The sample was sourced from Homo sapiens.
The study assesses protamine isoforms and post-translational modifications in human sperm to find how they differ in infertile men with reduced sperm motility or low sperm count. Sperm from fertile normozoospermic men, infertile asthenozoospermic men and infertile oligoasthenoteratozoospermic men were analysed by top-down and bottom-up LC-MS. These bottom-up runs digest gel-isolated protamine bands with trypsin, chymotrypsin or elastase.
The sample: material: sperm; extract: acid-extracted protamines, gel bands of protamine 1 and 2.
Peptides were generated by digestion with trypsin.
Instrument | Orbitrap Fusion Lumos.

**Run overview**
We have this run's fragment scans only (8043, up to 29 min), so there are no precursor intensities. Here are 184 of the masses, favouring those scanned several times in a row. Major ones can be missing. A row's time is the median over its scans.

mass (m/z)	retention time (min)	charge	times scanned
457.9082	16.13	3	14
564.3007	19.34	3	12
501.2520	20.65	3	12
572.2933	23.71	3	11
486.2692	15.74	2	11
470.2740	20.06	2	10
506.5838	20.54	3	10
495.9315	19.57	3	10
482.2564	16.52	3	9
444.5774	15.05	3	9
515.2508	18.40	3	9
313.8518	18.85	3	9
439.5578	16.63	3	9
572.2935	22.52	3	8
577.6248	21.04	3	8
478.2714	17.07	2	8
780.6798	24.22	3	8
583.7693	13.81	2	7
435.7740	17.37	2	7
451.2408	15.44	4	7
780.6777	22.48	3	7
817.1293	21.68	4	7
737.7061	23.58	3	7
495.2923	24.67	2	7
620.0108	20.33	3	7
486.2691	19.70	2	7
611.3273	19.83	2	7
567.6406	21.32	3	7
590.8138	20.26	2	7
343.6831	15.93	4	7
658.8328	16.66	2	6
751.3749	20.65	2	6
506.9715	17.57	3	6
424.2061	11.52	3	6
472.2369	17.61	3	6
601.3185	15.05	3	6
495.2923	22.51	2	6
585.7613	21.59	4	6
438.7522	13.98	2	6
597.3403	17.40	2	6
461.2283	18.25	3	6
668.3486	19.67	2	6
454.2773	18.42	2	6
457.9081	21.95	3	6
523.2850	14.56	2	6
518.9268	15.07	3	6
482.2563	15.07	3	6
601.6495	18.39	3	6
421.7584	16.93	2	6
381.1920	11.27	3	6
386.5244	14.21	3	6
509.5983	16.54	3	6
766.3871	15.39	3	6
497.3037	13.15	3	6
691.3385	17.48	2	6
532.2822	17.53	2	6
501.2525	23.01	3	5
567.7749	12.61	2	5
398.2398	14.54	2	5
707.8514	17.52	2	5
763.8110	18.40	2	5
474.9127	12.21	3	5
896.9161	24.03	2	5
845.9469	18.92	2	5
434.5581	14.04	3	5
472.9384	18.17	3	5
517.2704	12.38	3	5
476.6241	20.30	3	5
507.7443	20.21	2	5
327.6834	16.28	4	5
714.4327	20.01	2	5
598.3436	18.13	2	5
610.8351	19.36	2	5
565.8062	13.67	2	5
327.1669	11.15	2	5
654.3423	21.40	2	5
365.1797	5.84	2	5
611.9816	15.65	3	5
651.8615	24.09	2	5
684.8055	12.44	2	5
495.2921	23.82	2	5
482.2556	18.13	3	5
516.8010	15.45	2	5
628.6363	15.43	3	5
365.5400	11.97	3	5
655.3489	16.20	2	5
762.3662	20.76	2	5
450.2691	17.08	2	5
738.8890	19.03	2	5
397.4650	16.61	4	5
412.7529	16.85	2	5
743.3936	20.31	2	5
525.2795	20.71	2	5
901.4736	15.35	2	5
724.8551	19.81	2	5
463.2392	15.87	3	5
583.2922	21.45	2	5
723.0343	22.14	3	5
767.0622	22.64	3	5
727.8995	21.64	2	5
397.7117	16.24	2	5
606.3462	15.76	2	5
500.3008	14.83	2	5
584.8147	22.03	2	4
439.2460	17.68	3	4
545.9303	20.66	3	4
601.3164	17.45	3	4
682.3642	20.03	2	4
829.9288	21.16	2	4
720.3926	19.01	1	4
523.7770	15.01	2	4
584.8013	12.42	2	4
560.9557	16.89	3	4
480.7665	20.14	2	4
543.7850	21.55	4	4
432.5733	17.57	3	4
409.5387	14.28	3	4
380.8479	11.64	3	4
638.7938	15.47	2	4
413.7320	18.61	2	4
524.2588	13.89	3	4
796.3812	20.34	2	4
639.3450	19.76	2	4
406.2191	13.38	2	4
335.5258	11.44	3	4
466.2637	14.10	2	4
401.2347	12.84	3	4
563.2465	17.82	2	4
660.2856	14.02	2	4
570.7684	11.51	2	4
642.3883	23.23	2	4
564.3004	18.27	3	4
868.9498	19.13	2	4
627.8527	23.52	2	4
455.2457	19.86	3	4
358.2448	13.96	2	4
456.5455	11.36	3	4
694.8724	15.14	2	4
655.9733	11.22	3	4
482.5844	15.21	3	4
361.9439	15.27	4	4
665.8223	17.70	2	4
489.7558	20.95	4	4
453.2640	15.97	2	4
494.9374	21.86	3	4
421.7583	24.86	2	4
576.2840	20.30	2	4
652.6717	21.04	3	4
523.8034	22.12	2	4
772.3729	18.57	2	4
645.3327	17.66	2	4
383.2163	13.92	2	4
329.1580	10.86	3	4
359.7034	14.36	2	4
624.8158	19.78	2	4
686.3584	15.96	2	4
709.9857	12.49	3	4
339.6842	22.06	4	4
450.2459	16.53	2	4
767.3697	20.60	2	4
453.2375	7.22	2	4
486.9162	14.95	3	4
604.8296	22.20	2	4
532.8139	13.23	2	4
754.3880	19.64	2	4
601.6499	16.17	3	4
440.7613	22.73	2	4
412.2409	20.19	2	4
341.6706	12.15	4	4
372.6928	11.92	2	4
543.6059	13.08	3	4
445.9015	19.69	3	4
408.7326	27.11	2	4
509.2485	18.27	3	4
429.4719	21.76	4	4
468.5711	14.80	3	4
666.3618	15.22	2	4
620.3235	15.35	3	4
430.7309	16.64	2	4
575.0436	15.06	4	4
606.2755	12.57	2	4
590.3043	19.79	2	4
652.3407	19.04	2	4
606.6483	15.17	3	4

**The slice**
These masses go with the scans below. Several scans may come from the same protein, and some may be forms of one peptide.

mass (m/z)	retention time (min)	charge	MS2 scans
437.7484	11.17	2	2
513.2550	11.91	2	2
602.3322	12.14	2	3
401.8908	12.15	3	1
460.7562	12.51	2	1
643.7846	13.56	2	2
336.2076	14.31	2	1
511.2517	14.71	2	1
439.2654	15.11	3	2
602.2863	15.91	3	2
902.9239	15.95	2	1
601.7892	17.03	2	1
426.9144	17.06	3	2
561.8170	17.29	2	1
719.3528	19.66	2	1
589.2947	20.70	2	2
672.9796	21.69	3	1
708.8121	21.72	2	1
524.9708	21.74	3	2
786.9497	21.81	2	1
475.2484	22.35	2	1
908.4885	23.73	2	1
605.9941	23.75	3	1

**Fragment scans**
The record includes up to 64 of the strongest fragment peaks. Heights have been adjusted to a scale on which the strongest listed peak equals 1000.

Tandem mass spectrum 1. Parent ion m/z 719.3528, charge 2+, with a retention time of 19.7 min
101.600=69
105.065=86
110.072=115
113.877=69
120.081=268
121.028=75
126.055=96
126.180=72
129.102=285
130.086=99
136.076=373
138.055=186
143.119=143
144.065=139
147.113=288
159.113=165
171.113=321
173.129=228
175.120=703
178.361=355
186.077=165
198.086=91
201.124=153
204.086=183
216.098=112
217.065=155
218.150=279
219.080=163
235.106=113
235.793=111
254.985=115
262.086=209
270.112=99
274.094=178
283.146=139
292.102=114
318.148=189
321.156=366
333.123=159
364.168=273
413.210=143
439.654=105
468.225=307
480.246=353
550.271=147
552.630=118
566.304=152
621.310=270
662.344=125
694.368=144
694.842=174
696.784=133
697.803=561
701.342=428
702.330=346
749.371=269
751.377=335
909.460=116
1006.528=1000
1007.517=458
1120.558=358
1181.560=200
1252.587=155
Peptide: VAM[Oxidation]NPTNTIFDAK
ID confidence: 0.99
Interpreted peaks: 147.113 -> y1 +K; 218.150 -> y2 +A; 480.246 -> y4 +FD; 694.368 -> y6 +TI; 909.460 -> y8 +TN; 1006.528 -> y9 +P; 1120.558 -> y10 +N; 171.113 -> b2 +VA; 318.148 -> b3 +M[Oxidation]; 129.102 -> y1-H2O; 130.086 -> y1-NH3; 201.124 -> y2-NH3; 143.119 -> a2; 333.123 -> internal-AM[Oxidation]N; 120.081 -> imm. F

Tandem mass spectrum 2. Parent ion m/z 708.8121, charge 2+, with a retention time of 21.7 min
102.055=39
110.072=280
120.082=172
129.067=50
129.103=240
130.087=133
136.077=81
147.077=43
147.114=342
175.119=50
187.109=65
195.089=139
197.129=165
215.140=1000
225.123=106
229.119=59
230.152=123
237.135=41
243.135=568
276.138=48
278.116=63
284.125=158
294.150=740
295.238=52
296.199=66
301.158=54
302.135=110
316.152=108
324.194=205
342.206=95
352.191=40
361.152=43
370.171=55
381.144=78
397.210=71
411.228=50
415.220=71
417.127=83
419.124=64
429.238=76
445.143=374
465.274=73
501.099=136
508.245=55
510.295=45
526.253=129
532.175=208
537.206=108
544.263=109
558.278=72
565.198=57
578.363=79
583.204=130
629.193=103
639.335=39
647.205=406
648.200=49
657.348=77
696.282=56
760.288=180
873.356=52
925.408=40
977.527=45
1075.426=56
Peptide: EIVSDLIDSC[Trioxidation]M[Oxidation]K
ID confidence: 0.90
Interpreted peaks: 147.114 -> y1 +K; 294.150 -> y2 +M[Oxidation]; 445.143 -> y3 +C[Trioxidation]; 532.175 -> y4 +S; 647.205 -> y5 +D; 760.288 -> y6 +I; 1075.426 -> y9 +SDL; 243.135 -> b2 +EI; 342.206 -> b3 +V; 429.238 -> b4 +S; 544.263 -> b5 +D; 657.348 -> b6 +L; 129.103 -> y1-H2O; 130.087 -> y1-NH3; 230.152 -> y2-CH4SO; 276.138 -> y2-H2O; 381.144 -> y3-CH4SO; 583.204 -> y5-CH4SO; 629.193 -> y5-H2O; 225.123 -> b2-H2O; 324.194 -> b3-H2O; 411.228 -> b4-H2O; 526.253 -> b5-H2O; 639.335 -> b6-H2O; 102.055 -> a1; 215.140 -> a2; 187.109 -> internal-VS; 229.119 -> internal-DL; 284.125 -> internal-VSD-H2O; 302.135 -> internal-VSD; 316.152 -> internal-SDL; 415.220 -> internal-IVSD; 501.099 -> internal-DSC[Trioxidation]M[Oxidation]

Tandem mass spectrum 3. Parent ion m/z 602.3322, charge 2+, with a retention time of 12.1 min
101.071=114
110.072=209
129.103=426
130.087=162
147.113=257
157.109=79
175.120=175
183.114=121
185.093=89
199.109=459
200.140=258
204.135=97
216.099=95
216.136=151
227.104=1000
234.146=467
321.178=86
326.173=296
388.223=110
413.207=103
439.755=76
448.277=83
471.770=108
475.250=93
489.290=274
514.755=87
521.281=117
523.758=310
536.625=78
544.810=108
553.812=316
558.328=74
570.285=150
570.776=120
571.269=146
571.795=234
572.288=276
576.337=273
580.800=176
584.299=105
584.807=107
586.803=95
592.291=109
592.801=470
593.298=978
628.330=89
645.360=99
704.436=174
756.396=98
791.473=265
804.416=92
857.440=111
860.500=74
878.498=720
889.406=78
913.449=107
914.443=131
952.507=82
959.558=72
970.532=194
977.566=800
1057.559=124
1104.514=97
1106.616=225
Peptide: PEVSSKGATISK
ID confidence: 0.99
Interpreted peaks: 147.113 -> y1 +K; 234.146 -> y2 +S; 448.277 -> y4 +TI; 576.337 -> y6 +GA; 704.436 -> y7 +K; 791.473 -> y8 +S; 878.498 -> y9 +S; 439.755 -> y9^2+; 977.566 -> y10 +V; 489.290 -> y10^2+; 1106.616 -> y11 +E; 553.812 -> y11^2+; 227.104 -> b2 +PE; 326.173 -> b3 +V; 413.207 -> b4 +S; 628.330 -> b6 +SK; 756.396 -> b8 +GA; 857.440 -> b9 +T; 970.532 -> b10 +I; 1057.559 -> b11 +S; 129.103 -> y1-H2O; 130.087 -> y1-NH3; 216.136 -> y2-H2O; 558.328 -> y6-H2O; 860.500 -> y9-H2O; 959.558 -> y10-H2O; 544.810 -> y11-H2O^2+; 952.507 -> b10-H2O; 199.109 -> a2

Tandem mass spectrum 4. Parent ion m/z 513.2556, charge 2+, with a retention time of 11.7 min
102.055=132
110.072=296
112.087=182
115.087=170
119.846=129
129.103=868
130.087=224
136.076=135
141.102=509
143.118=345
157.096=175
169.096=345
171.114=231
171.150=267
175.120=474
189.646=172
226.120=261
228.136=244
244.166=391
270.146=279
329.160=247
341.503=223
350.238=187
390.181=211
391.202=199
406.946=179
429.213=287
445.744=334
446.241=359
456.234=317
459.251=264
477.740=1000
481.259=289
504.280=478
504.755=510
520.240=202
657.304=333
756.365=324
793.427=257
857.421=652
Peptide: APTVHEM[Oxidation]PK
ID confidence: 0.99
Interpreted peaks: 244.166 -> y2 +PK; 391.202 -> y3 +M[Oxidation]; 520.240 -> y4 +E; 657.304 -> y5 +H; 329.160 -> y5^2+; 756.365 -> y6 +V; 857.421 -> y7 +T; 429.213 -> y7^2+; 477.740 -> y8^2+ +P; 169.096 -> b2 +AP; 270.146 -> b3 +T; 129.103 -> y1-H2O; 130.087 -> y1-NH3; 793.427 -> y7-CH4SO; 445.744 -> y8-CH4SO^2+; 141.102 -> a2; 481.259 -> precursor-CH4SO^2+; 102.055 -> imm. E; 110.072 -> imm. H; 446.241 -> y8-CH4SO^2+ 13C

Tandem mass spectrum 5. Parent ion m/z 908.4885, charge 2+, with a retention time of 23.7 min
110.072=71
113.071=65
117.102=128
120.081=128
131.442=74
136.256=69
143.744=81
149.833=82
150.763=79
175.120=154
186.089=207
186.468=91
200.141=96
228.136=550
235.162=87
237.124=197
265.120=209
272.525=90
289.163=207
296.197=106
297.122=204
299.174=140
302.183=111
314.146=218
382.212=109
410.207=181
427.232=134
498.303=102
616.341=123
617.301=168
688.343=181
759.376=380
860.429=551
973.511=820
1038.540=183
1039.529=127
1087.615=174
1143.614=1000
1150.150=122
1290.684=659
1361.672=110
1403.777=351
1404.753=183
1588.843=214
Peptide: VQGQLFGILTAAAQEGGR
ID confidence: 0.99
Interpreted peaks: 175.120 -> y1 +R; 289.163 -> y3 +GG; 617.301 -> y6 +AQE; 688.343 -> y7 +A; 759.376 -> y8 +A; 860.429 -> y9 +T; 973.511 -> y10 +L; 1143.614 -> y12 +GI; 1290.684 -> y13 +F; 1403.777 -> y14 +L; 1588.843 -> y16 +GQ; 228.136 -> b2 +VQ; 200.141 -> a2; 186.089 -> internal-QG; 299.174 -> internal-GQL; 314.146 -> internal-QGQ; 427.232 -> internal-QGQL; 120.081 -> imm. F

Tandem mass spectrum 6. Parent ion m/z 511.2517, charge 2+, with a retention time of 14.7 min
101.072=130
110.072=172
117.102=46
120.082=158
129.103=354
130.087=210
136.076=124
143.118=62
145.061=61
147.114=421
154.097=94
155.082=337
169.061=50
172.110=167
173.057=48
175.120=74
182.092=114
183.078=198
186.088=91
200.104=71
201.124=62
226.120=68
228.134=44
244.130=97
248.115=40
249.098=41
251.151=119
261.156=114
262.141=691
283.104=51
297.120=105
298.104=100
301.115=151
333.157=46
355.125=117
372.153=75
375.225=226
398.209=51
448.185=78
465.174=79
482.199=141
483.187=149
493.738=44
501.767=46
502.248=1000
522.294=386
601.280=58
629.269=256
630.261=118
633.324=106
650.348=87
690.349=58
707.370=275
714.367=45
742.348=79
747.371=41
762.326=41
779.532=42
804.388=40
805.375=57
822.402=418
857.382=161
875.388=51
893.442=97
Peptide: QAN[Deamidated]GQFIDK
ID confidence: 0.99
Interpreted peaks: 147.114 -> y1 +K; 262.141 -> y2 +D; 375.225 -> y3 +I; 522.294 -> y4 +F; 650.348 -> y5 +Q; 707.370 -> y6 +G; 822.402 -> y7 +N[Deamidated]; 893.442 -> y8 +A; 200.104 -> b2 +QA; 372.153 -> b4 +N[Deamidated]G; 875.388 -> b8; 129.103 -> y1-H2O; 130.087 -> y1-NH3; 244.130 -> y2-H2O; 633.324 -> y5-NH3; 690.349 -> y6-NH3; 804.388 -> y7-H2O; 805.375 -> y7-NH3; 182.092 -> b2-H2O; 183.078 -> b2-NH3; 297.120 -> b3-H2O; 298.104 -> b3-NH3; 355.125 -> b4-NH3; 482.199 -> b5-H2O; 483.187 -> b5-NH3; 629.269 -> b6-H2O; 742.348 -> b7-H2O; 857.382 -> b8-H2O; 101.072 -> a1; 172.110 -> a2; 502.248 -> precursor-H2O^2+; 145.061 -> internal-N[Deamidated]G-CO; 173.057 -> internal-N[Deamidated]G; 186.088 -> internal-GQ; 301.115 -> internal-N[Deamidated]GQ; 333.157 -> internal-GQF; 448.185 -> internal-N[Deamidated]GQF; 120.082 -> imm. F

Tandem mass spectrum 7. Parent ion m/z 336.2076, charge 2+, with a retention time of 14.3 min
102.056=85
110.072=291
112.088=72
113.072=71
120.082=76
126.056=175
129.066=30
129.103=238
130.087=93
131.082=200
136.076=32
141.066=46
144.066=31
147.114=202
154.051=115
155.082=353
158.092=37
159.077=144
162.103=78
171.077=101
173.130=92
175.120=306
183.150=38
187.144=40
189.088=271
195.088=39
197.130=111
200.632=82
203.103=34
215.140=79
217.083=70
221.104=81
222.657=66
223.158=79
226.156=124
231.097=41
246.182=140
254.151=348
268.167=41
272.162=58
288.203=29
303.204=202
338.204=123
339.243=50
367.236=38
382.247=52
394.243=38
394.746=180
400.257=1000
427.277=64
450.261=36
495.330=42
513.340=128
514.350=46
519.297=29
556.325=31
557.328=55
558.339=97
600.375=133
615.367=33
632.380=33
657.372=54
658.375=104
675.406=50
Peptide: ASLPGVK
ID confidence: 0.95
Interpreted peaks: 147.114 -> y1 +K; 246.182 -> y2 +V; 303.204 -> y3 +G; 400.257 -> y4 +P; 200.632 -> y4^2+; 513.340 -> y5 +L; 600.375 -> y6 +S; 159.077 -> b2 +AS; 272.162 -> b3 +L; 129.103 -> y1-H2O; 130.087 -> y1-NH3; 382.247 -> y4-H2O; 141.066 -> b2-H2O; 254.151 -> b3-H2O; 131.082 -> a2; 268.167 -> internal-LPG; 367.236 -> internal-LPGV

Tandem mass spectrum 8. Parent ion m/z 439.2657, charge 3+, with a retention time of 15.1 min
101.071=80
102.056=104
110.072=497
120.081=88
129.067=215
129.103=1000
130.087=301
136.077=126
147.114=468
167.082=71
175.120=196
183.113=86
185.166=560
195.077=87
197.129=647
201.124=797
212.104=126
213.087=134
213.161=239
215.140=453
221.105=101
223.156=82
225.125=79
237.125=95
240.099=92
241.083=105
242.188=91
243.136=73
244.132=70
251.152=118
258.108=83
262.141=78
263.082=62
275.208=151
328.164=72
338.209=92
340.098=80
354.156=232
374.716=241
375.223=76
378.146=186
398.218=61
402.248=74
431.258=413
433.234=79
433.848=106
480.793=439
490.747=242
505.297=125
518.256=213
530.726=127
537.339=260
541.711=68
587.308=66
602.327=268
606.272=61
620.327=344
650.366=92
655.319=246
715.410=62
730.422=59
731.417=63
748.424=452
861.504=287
Peptide: EIIVIKDTEKK
ID confidence: 0.99
Interpreted peaks: 147.114 -> y1 +K; 275.208 -> y2 +K; 505.297 -> y4 +TE; 620.327 -> y5 +D; 748.424 -> y6 +K; 374.716 -> y6^2+; 861.504 -> y7 +I; 431.258 -> y7^2+; 480.793 -> y8^2+ +V; 537.339 -> y9^2+ +I; 243.136 -> b2 +EI; 129.103 -> y1-H2O; 130.087 -> y1-NH3; 730.422 -> y6-H2O; 225.125 -> b2-H2O; 338.209 -> b3-H2O; 102.056 -> a1; 215.140 -> a2

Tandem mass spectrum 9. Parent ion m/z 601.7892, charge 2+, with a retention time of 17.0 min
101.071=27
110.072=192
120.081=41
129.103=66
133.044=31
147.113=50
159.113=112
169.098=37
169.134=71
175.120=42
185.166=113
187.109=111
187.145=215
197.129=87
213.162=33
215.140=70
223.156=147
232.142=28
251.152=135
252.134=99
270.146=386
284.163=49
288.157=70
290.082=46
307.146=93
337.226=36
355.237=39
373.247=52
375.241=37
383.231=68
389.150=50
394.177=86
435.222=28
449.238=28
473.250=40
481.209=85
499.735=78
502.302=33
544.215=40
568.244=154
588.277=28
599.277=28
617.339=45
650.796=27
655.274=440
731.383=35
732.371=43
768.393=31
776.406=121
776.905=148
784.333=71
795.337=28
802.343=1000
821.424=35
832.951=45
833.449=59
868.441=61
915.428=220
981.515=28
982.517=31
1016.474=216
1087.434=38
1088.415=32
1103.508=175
Peptide: VSTIFSSSSC[Carbamidomethyl]K
ID confidence: 0.99
Interpreted peaks: 147.113 -> y1 +K; 307.146 -> y2 +C[Carbamidomethyl]; 394.177 -> y3 +S; 481.209 -> y4 +S; 568.244 -> y5 +S; 655.274 -> y6 +S; 802.343 -> y7 +F; 915.428 -> y8 +I; 1016.474 -> y9 +T; 1103.508 -> y10 +S; 187.109 -> b2 +VS; 288.157 -> b3 +T; 129.103 -> y1-H2O; 784.333 -> y7-H2O; 499.735 -> y9-H2O^2+; 169.098 -> b2-H2O; 270.146 -> b3-H2O; 383.231 -> b4-H2O; 159.113 -> a2; 187.145 -> internal-TI-CO; 197.129 -> internal-TI-H2O; 215.140 -> internal-TI; 449.238 -> internal-STIF; 120.081 -> imm. F; 133.044 -> imm. C(cam)
Another precursor seems to contribute: HLGGSQQLLHNKQEGR (3+), giving 175.120 -> y1; 232.142 -> y2; 251.152 -> b2; 617.339 -> y5; 731.383 -> y6; 821.424 -> b8; 868.441 -> y7

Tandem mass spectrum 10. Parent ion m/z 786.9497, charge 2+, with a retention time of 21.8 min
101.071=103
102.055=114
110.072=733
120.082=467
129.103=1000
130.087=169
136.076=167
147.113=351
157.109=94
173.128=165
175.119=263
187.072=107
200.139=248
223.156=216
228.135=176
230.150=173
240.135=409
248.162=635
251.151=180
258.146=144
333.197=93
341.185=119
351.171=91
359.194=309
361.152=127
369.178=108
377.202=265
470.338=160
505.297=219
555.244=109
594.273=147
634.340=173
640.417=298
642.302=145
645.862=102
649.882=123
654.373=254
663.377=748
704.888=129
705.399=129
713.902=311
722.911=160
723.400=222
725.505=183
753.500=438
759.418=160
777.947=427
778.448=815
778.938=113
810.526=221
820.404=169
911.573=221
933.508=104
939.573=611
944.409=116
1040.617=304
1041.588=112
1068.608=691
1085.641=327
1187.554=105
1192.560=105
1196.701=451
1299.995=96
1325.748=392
Peptide: RLVSALIGEEKETK
ID confidence: 0.99
Interpreted peaks: 147.113 -> y1 +K; 248.162 -> y2 +T; 377.202 -> y3 +E; 505.297 -> y4 +K; 634.340 -> y5 +E; 820.404 -> y7 +GE; 640.417 -> b6; 753.500 -> b7 +I; 810.526 -> b8 +G; 939.573 -> b9 +E; 1068.608 -> b10 +E; 1196.701 -> b11 +K; 1325.748 -> b12 +E; 663.377 -> b12^2+; 713.902 -> b13^2+ +T; 129.103 -> y1-H2O; 130.087 -> y1-NH3; 230.150 -> y2-H2O; 359.194 -> y3-H2O; 654.373 -> b12-H2O^2+; 704.888 -> b13-H2O^2+; 725.505 -> a7; 911.573 -> a9; 1040.617 -> a10; 777.947 -> precursor-H2O^2+; 778.448 -> precursor-NH3^2+; 187.072 -> internal-GE; 240.135 -> internal-EK-H2O; 258.146 -> internal-EK; 102.055 -> imm. E

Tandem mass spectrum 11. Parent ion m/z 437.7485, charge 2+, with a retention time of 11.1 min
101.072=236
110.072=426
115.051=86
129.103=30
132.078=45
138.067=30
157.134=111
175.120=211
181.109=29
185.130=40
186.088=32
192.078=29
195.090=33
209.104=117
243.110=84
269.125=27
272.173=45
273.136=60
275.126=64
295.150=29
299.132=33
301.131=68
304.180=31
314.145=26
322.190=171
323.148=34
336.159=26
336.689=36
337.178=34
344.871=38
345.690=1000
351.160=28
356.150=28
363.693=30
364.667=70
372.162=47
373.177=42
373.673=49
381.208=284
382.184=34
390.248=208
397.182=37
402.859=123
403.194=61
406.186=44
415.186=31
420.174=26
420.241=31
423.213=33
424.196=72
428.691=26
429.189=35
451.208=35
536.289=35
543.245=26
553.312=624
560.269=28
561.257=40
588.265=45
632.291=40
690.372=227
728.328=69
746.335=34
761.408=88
Peptide: LAHYSKR
ID confidence: 0.98
Interpreted peaks: 175.120 -> y1 +R; 390.248 -> y3 +SK; 553.312 -> y4 +Y; 690.372 -> y5 +H; 345.690 -> y5^2+; 761.408 -> y6 +A; 381.208 -> y6^2+; 185.130 -> b2 +LA; 322.190 -> b3 +H; 536.289 -> y4-NH3; 337.178 -> y5-NH3^2+; 304.180 -> b3-H2O; 157.134 -> a2; 181.109 -> internal-AH-CO; 209.104 -> internal-AH; 273.136 -> internal-HY-CO; 301.131 -> internal-HY; 110.072 -> imm. H

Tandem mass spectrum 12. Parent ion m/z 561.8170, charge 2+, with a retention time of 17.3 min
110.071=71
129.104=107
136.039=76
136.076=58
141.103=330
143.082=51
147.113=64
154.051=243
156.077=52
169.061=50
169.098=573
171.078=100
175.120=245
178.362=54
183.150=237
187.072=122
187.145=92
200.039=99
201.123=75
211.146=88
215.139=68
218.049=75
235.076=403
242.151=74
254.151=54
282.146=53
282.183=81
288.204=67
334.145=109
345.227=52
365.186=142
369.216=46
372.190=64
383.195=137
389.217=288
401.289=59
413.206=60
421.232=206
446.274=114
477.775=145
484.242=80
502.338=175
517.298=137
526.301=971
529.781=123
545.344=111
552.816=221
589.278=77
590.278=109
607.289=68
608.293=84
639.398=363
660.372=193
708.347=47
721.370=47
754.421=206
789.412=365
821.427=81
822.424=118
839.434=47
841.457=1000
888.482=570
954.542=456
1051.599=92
Peptide: APISDHTLLR
ID confidence: 0.99
Interpreted peaks: 175.120 -> y1 +R; 288.204 -> y2 +L; 401.289 -> y3 +L; 502.338 -> y4 +T; 639.398 -> y5 +H; 754.421 -> y6 +D; 841.457 -> y7 +S; 421.232 -> y7^2+; 954.542 -> y8 +I; 477.775 -> y8^2+; 1051.599 -> y9 +P; 526.301 -> y9^2+; 169.098 -> b2 +AP; 282.183 -> b3 +I; 369.216 -> b4 +S; 484.242 -> b5 +D; 517.298 -> y9-H2O^2+; 141.103 -> a2; 552.816 -> precursor-H2O^2+; 183.150 -> internal-PI-CO; 187.145 -> internal-TL-CO; 201.123 -> internal-IS; 211.146 -> internal-PI; 215.139 -> internal-TL; 413.206 -> internal-PISD; 110.071 -> imm. H

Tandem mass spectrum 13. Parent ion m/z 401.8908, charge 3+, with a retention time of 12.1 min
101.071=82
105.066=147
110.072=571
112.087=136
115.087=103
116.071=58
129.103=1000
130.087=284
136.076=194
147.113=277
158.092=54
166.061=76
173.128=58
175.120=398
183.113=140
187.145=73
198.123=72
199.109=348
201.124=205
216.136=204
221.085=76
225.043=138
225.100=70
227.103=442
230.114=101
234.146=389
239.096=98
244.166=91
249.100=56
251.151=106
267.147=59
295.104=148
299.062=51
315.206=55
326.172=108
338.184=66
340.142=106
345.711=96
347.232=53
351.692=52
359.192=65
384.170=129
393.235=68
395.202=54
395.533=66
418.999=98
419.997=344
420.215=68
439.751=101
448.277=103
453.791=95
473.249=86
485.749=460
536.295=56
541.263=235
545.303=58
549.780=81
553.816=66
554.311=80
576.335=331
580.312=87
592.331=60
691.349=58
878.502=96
Same neutral mass as scan 3, at another charge and at about the same time. Recurring here: that scan's b3, y1, y2, y4, y6, y9, y9^2+ and y11^2+.
Peptide: PEVSSKGATISK
ID confidence: 0.99
Interpreted peaks: 147.113 -> y1 +K; 234.146 -> y2 +S; 347.232 -> y3 +I; 448.277 -> y4 +T; 576.335 -> y6 +GA; 878.502 -> y9 +SSK; 439.751 -> y9^2+; 553.816 -> y11^2+ +EV; 227.103 -> b2 +PE; 326.172 -> b3 +V; 129.103 -> y1-H2O; 130.087 -> y1-NH3; 216.136 -> y2-H2O; 251.151 -> y5-H2O^2+; 545.303 -> y11-NH3^2+; 420.215 -> b9-H2O^2+; 199.109 -> a2; 230.114 -> internal-GAT

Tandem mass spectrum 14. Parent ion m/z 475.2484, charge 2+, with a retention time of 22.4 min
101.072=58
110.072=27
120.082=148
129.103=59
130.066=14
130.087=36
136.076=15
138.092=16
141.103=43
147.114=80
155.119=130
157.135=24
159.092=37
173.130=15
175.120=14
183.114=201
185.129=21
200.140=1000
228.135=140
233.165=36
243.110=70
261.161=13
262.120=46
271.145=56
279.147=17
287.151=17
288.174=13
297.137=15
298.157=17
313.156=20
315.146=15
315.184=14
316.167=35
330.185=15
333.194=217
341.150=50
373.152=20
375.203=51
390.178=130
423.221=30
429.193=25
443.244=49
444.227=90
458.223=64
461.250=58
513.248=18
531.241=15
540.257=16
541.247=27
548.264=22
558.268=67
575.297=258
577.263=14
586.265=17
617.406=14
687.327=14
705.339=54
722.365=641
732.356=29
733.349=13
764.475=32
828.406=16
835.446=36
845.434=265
Peptide: NLFNQWK
ID confidence: 0.99
Interpreted peaks: 147.114 -> y1 +K; 333.194 -> y2 +W; 461.250 -> y3 +Q; 575.297 -> y4 +N; 722.365 -> y5 +F; 835.446 -> y6 +L; 228.135 -> b2 +NL; 375.203 -> b3 +F; 129.103 -> y1-H2O; 130.087 -> y1-NH3; 315.184 -> y2-H2O; 316.167 -> y2-NH3; 443.244 -> y3-H2O; 444.227 -> y3-NH3; 558.268 -> y4-NH3; 705.339 -> y5-NH3; 200.140 -> a2; 233.165 -> internal-LF-CO; 243.110 -> internal-NQ; 261.161 -> internal-LF; 262.120 -> internal-FN; 287.151 -> internal-QW-CO; 315.146 -> internal-QW; 390.178 -> internal-FNQ; 429.193 -> internal-NQW; 101.072 -> imm. Q; 120.082 -> imm. F; 159.092 -> imm. W

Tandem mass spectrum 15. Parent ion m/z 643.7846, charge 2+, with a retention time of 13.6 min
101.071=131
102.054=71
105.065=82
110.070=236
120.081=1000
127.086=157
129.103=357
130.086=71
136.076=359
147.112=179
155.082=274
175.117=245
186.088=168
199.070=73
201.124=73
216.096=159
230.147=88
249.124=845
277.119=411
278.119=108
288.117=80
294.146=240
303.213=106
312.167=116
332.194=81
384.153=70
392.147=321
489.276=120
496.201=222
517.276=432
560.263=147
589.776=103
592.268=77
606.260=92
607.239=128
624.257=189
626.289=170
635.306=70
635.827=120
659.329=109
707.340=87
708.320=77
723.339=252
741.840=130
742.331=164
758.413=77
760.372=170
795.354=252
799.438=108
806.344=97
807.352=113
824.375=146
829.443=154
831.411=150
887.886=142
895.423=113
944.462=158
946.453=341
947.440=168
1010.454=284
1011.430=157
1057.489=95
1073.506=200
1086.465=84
Peptide: FEDATVQSDM[Oxidation]K
ID confidence: 0.99
Interpreted peaks: 147.112 -> y1 +K; 294.146 -> y2 +M[Oxidation]; 496.201 -> y4 +SD; 624.257 -> y5 +Q; 723.339 -> y6 +V; 824.375 -> y7 +T; 895.423 -> y8 +A; 1010.454 -> y9 +D; 277.119 -> b2 +FE; 392.147 -> b3 +D; 129.103 -> y1-H2O; 130.086 -> y1-NH3; 560.263 -> y5-CH4SO; 606.260 -> y5-H2O; 607.239 -> y5-NH3; 659.329 -> y6-CH4SO; 807.352 -> y7-NH3; 249.124 -> a2; 288.117 -> internal-DAT; 101.071 -> imm. Q; 102.054 -> imm. E; 120.081 -> imm. F

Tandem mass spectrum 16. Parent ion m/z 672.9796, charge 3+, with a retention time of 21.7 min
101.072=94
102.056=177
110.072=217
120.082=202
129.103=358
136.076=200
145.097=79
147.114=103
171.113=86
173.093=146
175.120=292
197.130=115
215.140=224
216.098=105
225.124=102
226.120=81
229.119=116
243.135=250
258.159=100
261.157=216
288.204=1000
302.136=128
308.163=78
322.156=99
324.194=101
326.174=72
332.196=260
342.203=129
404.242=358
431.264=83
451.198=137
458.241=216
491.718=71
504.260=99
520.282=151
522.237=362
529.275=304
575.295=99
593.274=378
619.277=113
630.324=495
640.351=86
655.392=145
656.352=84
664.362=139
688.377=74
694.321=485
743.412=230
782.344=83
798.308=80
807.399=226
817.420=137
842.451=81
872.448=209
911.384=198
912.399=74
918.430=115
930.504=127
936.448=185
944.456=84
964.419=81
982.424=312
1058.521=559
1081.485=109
Peptide: IASEM[Oxidation]AYEAVELTAAEM[Oxidation]R
ID confidence: 0.99
Interpreted peaks: 175.120 -> y1 +R; 322.156 -> y2 +M[Oxidation]; 451.198 -> y3 +E; 522.237 -> y4 +A; 593.274 -> y5 +A; 694.321 -> y6 +T; 807.399 -> y7 +L; 936.448 -> y8 +E; 619.277 -> b6; 782.344 -> b7 +Y; 911.384 -> b8 +E; 982.424 -> b9 +A; 1081.485 -> b10 +V; 258.159 -> y2-CH4SO; 458.241 -> y4-CH4SO; 529.275 -> y5-CH4SO; 630.324 -> y6-CH4SO; 743.412 -> y7-CH4SO; 872.448 -> y8-CH4SO; 918.430 -> y8-H2O; 964.419 -> b9-H2O; 324.194 -> internal-VEL-H2O; 342.203 -> internal-VEL; 102.056 -> imm. E; 136.076 -> imm. Y

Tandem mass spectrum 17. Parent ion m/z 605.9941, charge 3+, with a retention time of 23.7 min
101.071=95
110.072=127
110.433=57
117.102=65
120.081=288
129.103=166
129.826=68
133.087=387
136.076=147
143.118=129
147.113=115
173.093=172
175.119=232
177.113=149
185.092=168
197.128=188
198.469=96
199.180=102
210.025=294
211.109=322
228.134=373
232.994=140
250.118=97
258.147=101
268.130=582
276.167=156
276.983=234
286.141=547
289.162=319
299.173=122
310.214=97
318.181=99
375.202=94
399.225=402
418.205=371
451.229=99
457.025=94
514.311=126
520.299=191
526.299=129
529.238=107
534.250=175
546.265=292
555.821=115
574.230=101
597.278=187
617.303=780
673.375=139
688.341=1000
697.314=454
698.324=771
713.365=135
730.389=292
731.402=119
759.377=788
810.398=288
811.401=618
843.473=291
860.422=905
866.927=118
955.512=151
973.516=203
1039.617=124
The same neutral mass as scan 5, at another charge and at about the same time. Recurring here: that scan's b2, y1, y3, y6, y7, y8, y9 and y10.
Peptide: VQGQLFGILTAAAQEGGR
ID confidence: 0.99
Interpreted peaks: 175.119 -> y1 +R; 289.162 -> y3 +GG; 418.205 -> y4 +E; 546.265 -> y5 +Q; 617.303 -> y6 +A; 688.341 -> y7 +A; 759.377 -> y8 +A; 860.422 -> y9 +T; 973.516 -> y10 +L; 228.134 -> b2 +VQ; 526.299 -> b5 +GQL; 673.375 -> b6 +F; 730.389 -> b7 +G; 843.473 -> b8 +I; 529.238 -> y5-NH3; 211.109 -> b2-NH3; 268.130 -> b3-NH3; 713.365 -> b7-NH3; 173.093 -> internal-TA; 299.173 -> internal-GQL; 318.181 -> internal-LFG; 101.071 -> imm. Q; 120.081 -> imm. F

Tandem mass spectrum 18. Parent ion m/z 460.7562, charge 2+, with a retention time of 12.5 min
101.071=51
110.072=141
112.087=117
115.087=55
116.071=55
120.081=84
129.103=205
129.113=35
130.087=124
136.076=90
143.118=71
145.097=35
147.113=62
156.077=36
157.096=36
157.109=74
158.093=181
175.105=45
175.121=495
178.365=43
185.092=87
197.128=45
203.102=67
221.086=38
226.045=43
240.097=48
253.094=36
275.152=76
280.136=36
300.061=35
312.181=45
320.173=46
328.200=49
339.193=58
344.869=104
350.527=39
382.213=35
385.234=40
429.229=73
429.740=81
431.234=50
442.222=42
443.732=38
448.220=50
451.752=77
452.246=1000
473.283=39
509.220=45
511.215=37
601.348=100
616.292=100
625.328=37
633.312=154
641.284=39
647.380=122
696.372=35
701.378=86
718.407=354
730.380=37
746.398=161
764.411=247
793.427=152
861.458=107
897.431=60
Peptide: RYQQGLR
ID confidence: 0.98
Interpreted peaks: 175.121 -> y1 +R; 473.283 -> y4 +QGL; 601.348 -> y5 +Q; 764.411 -> y6 +Y; 320.173 -> b2 +RY; 633.312 -> b5 +QQG; 746.398 -> b6 +L; 157.109 -> y1-H2O; 158.093 -> y1-NH3; 328.200 -> y3-NH3; 280.136 -> b4-NH3^2+; 616.292 -> b5-NH3; 129.113 -> a1; 718.407 -> a6; 451.752 -> precursor-H2O^2+; 452.246 -> precursor-NH3^2+; 101.071 -> imm. Q; 112.087 -> imm. R-NH3; 136.076 -> imm. Y

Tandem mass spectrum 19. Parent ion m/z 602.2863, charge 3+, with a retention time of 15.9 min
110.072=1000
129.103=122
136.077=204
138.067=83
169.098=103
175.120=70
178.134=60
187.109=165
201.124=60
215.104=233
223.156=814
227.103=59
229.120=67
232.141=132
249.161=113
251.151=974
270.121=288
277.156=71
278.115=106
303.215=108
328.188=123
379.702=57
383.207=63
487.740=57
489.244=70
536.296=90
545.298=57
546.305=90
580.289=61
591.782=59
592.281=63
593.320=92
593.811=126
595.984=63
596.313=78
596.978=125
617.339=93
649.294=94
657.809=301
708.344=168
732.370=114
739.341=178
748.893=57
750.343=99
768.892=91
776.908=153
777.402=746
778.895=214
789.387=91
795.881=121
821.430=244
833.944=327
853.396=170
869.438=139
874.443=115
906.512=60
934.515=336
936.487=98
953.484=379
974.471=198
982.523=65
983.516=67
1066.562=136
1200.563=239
Peptide: VDLYNPEGQQDQDRK
ID confidence: 0.99
Interpreted peaks: 303.215 -> y2 +RK; 546.305 -> y4 +QD; 789.387 -> y6 +QD; 974.471 -> y8 +GQ; 487.740 -> y8^2+; 1200.563 -> y10 +PE; 657.809 -> y11^2+ +N; 739.341 -> y12^2+ +Y; 795.881 -> y13^2+ +L; 853.396 -> y14^2+ +D; 215.104 -> b2 +VD; 328.188 -> b3 +L; 129.103 -> y1-H2O; 591.782 -> y10-H2O^2+; 649.294 -> y11-NH3^2+; 187.109 -> a2; 136.077 -> imm. Y; 592.281 -> y10-H2O^2+ 13C
Another precursor seems to contribute: HLGGSQQLLHNKQEGR (3+), giving 175.120 -> y1; 232.141 -> y2; 251.151 -> b2; 489.244 -> y4; 580.289 -> b6; 617.339 -> y5; 708.344 -> b7; 821.430 -> b8; 934.515 -> b9

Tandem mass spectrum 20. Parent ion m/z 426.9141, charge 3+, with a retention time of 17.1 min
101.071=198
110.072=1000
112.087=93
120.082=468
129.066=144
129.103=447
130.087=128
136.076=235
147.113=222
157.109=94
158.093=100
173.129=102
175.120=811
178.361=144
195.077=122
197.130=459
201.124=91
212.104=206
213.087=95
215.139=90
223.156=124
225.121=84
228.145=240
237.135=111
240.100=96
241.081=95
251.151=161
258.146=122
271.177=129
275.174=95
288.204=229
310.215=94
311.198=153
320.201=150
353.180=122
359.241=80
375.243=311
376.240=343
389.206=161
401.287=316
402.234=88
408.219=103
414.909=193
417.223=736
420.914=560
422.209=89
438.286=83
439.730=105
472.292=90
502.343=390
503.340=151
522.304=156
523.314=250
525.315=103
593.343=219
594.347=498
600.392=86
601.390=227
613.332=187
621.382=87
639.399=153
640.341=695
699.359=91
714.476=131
Relative to scan 12, this peptide measures about 156.10 Da heavier. Recurring here: scan 12's y1, y2, y3, y4 and y5. Shifted by that mass: that scan's b3 to 438.286 (b4 here), b4 to 525.315 (b5 here), b5 to 640.341 (b6 here).
Peptide: RAPISDHTLLR
ID confidence: 0.99
Interpreted peaks: 175.120 -> y1 +R; 288.204 -> y2 +L; 401.287 -> y3 +L; 502.343 -> y4 +T; 639.399 -> y5 +H; 320.201 -> y5^2+; 228.145 -> b2 +RA; 438.286 -> b4 +PI; 525.315 -> b5 +S; 640.341 -> b6 +D; 389.206 -> b7^2+ +H; 439.730 -> b8^2+ +T; 157.109 -> y1-H2O; 158.093 -> y1-NH3; 271.177 -> y2-NH3; 621.382 -> y5-H2O; 311.198 -> y5-H2O^2+; 420.914 -> precursor-H2O^3+; 110.072 -> imm. H; 112.087 -> imm. R-NH3

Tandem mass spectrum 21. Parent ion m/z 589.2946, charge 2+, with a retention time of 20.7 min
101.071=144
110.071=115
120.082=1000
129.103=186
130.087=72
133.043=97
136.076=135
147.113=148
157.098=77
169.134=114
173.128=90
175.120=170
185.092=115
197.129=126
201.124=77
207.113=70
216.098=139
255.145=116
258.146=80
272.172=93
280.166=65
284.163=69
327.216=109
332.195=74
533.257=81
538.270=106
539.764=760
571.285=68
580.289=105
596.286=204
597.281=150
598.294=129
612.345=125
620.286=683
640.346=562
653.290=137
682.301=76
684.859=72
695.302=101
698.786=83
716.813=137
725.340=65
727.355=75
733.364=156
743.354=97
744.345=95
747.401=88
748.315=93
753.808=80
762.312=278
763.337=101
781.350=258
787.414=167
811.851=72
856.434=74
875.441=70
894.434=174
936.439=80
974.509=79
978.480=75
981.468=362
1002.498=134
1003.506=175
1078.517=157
Peptide: VPSLQDTFDR
ID confidence: 0.99
Interpreted peaks: 175.120 -> y1 +R; 653.290 -> y5; 781.350 -> y6 +Q; 894.434 -> y7 +L; 981.468 -> y8 +S; 1078.517 -> y9 +P; 539.764 -> y9^2+; 197.129 -> b2 +VP; 284.163 -> b3 +S; 763.337 -> y6-H2O; 169.134 -> a2; 580.289 -> precursor-H2O^2+; 101.071 -> imm. Q; 120.082 -> imm. F

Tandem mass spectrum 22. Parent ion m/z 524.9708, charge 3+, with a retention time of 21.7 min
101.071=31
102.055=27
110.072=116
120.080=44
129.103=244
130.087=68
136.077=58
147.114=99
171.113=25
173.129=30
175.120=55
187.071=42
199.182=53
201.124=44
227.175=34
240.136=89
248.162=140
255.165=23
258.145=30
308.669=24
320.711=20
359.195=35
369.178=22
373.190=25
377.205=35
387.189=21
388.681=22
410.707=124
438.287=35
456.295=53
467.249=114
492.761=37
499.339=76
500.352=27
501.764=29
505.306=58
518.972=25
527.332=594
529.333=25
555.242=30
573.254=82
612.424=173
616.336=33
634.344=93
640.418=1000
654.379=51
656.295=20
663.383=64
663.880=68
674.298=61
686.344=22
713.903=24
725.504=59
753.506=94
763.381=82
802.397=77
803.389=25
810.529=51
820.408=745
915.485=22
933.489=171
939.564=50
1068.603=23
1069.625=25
The same neutral mass as scan 10, at another charge and at about the same time. Recurring here: that scan's b12^2+, b13^2+, y1, y2, y3, y4, y5 and y7.
Peptide: RLVSALIGEEKETK
ID confidence: 0.99
Interpreted peaks: 147.114 -> y1 +K; 248.162 -> y2 +T; 377.205 -> y3 +E; 505.306 -> y4 +K; 634.344 -> y5 +E; 763.381 -> y6 +E; 820.408 -> y7 +G; 410.707 -> y7^2+; 933.489 -> y8 +I; 467.249 -> y8^2+; 456.295 -> b4; 527.332 -> b5 +A; 640.418 -> b6 +L; 320.711 -> b6^2+; 753.506 -> b7 +I; 810.529 -> b8 +G; 939.564 -> b9 +E; 1068.603 -> b10 +E; 663.383 -> b12^2+ +KE; 713.903 -> b13^2+ +T; 129.103 -> y1-H2O; 130.087 -> y1-NH3; 359.195 -> y3-H2O; 616.336 -> y5-H2O; 308.669 -> y5-H2O^2+; 373.190 -> y6-H2O^2+; 802.397 -> y7-H2O; 803.389 -> y7-NH3; 915.485 -> y8-H2O; 438.287 -> b4-H2O; 255.165 -> b5-H2O^2+; 654.379 -> b12-H2O^2+; 499.339 -> a5; 612.424 -> a6; 725.504 -> a7; 518.972 -> precursor-H2O^3+; 171.113 -> internal-IG; 187.071 -> internal-GE; 199.182 -> internal-LI-CO; 227.175 -> internal-LI; 240.136 -> internal-EK-H2O; 258.145 -> internal-EK; 369.178 -> internal-EEK-H2O; 387.189 -> internal-EEK; 102.055 -> imm. E; 663.880 -> b12^2+ 13C

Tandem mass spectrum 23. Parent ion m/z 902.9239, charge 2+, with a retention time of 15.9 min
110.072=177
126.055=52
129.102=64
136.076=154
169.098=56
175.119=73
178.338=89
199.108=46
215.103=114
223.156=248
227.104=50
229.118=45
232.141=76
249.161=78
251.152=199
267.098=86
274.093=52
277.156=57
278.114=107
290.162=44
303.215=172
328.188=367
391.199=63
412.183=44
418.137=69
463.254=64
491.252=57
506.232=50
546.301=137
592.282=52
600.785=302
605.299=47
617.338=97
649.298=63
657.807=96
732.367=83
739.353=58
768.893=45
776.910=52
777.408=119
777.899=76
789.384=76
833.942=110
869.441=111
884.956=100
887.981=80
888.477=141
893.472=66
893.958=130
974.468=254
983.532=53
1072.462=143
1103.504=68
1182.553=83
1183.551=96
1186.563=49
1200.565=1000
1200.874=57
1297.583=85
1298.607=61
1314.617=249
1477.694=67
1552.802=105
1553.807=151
Same neutral mass as scan 19, in a different charge state and at about the same time. Shared peaks include that scan's b2, b3, y2, y4, y6, y8, y10 and y11^2+.
Peptide: VDLYNPEGQQDQDRK
ID confidence: 0.99
Interpreted peaks: 303.215 -> y2 +RK; 546.301 -> y4 +QD; 789.384 -> y6 +QD; 974.468 -> y8 +GQ; 1103.504 -> y9 +E; 1200.565 -> y10 +P; 600.785 -> y10^2+; 1314.617 -> y11 +N; 657.807 -> y11^2+; 215.103 -> b2 +VD; 328.188 -> b3 +L; 491.252 -> b4 +Y; 605.299 -> b5 +N; 129.102 -> y1-H2O; 1182.553 -> y10-H2O; 1297.583 -> y11-NH3; 649.298 -> y11-NH3^2+; 463.254 -> a4; 199.108 -> internal-PE-CO; 227.104 -> internal-PE; 229.118 -> internal-DL; 249.161 -> internal-LY-CO; 277.156 -> internal-LY; 278.114 -> internal-YN; 391.199 -> internal-LYN; 412.183 -> internal-PEGQ; 136.076 -> imm. Y; 1183.551 -> y10-H2O 13C

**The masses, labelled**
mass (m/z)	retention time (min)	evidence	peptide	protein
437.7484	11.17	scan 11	LAHYSKR	H2BC1
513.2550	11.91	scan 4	APTVHEM[Oxidation]PK	PIERCE1
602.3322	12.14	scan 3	PEVSSKGATISK	H2BC1
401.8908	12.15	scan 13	PEVSSKGATISK	H2BC1
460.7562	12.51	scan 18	RYQQGLR	P3R3URF
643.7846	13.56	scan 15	FEDATVQSDM[Oxidation]K	HSPA2
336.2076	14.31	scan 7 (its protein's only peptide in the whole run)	ASLPGVK	EEF1B2 (rests on one peptide)
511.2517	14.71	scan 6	QAN[Deamidated]GQFIDK	AKAP4
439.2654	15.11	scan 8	EIIVIKDTEKK	AKAP4
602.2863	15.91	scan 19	VDLYNPEGQQDQDRK	AKAP4
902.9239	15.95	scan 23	VDLYNPEGQQDQDRK	AKAP4
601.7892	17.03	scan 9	VSTIFSSSSC[Carbamidomethyl]K	-
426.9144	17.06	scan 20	RAPISDHTLLR	TMEM89
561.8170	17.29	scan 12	APISDHTLLR	TMEM89
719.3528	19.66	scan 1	VAM[Oxidation]NPTNTIFDAK	HSPA2
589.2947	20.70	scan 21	VPSLQDTFDR	SPATA18
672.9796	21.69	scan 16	IASEM[Oxidation]AYEAVELTAAEM[Oxidation]R	AKAP4
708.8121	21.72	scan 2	EIVSDLIDSC[Trioxidation]M[Oxidation]K	AKAP4
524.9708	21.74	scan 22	RLVSALIGEEKETK	AKAP4
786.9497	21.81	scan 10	RLVSALIGEEKETK	AKAP4
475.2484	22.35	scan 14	NLFNQWK	AKAP4
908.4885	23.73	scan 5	VQGQLFGILTAAAQEGGR	SPATA18
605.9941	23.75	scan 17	VQGQLFGILTAAAQEGGR	SPATA18

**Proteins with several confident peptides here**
- Scans 1 and 15: 2 peptides of Heat shock-related 70 kDa protein 2 (HSPA2, P54652). These scans cover residues 60-72 and 79-89 of its 639 residues.
- Scans 2, 6, 8, 10, 14, 16, 19, 22 and 23: 7 peptides of A-kinase anchor protein 4 (AKAP4, Q5JQC9). These scans cover residues 26-40, 78-88, 270-287, 377-388, 410-416, 429-442 and 691-699 of its 854 residues.
- Scans 3, 11 and 13: 2 peptides of Histone H2B type 1-A (H2BC1, Q96A08). These scans cover residues 2-13 and 82-88 of its 127 residues.
- Scans 5, 17 and 21: 2 peptides of Mitochondria-eating protein (SPATA18, Q8TC71). These scans cover residues 50-67 and 99-108 of its 538 residues.
- Scans 12 and 20: 2 peptides of Transmembrane protein 89 (TMEM89, A2RUT3). These scans cover residues 113-123 of its 159 residues.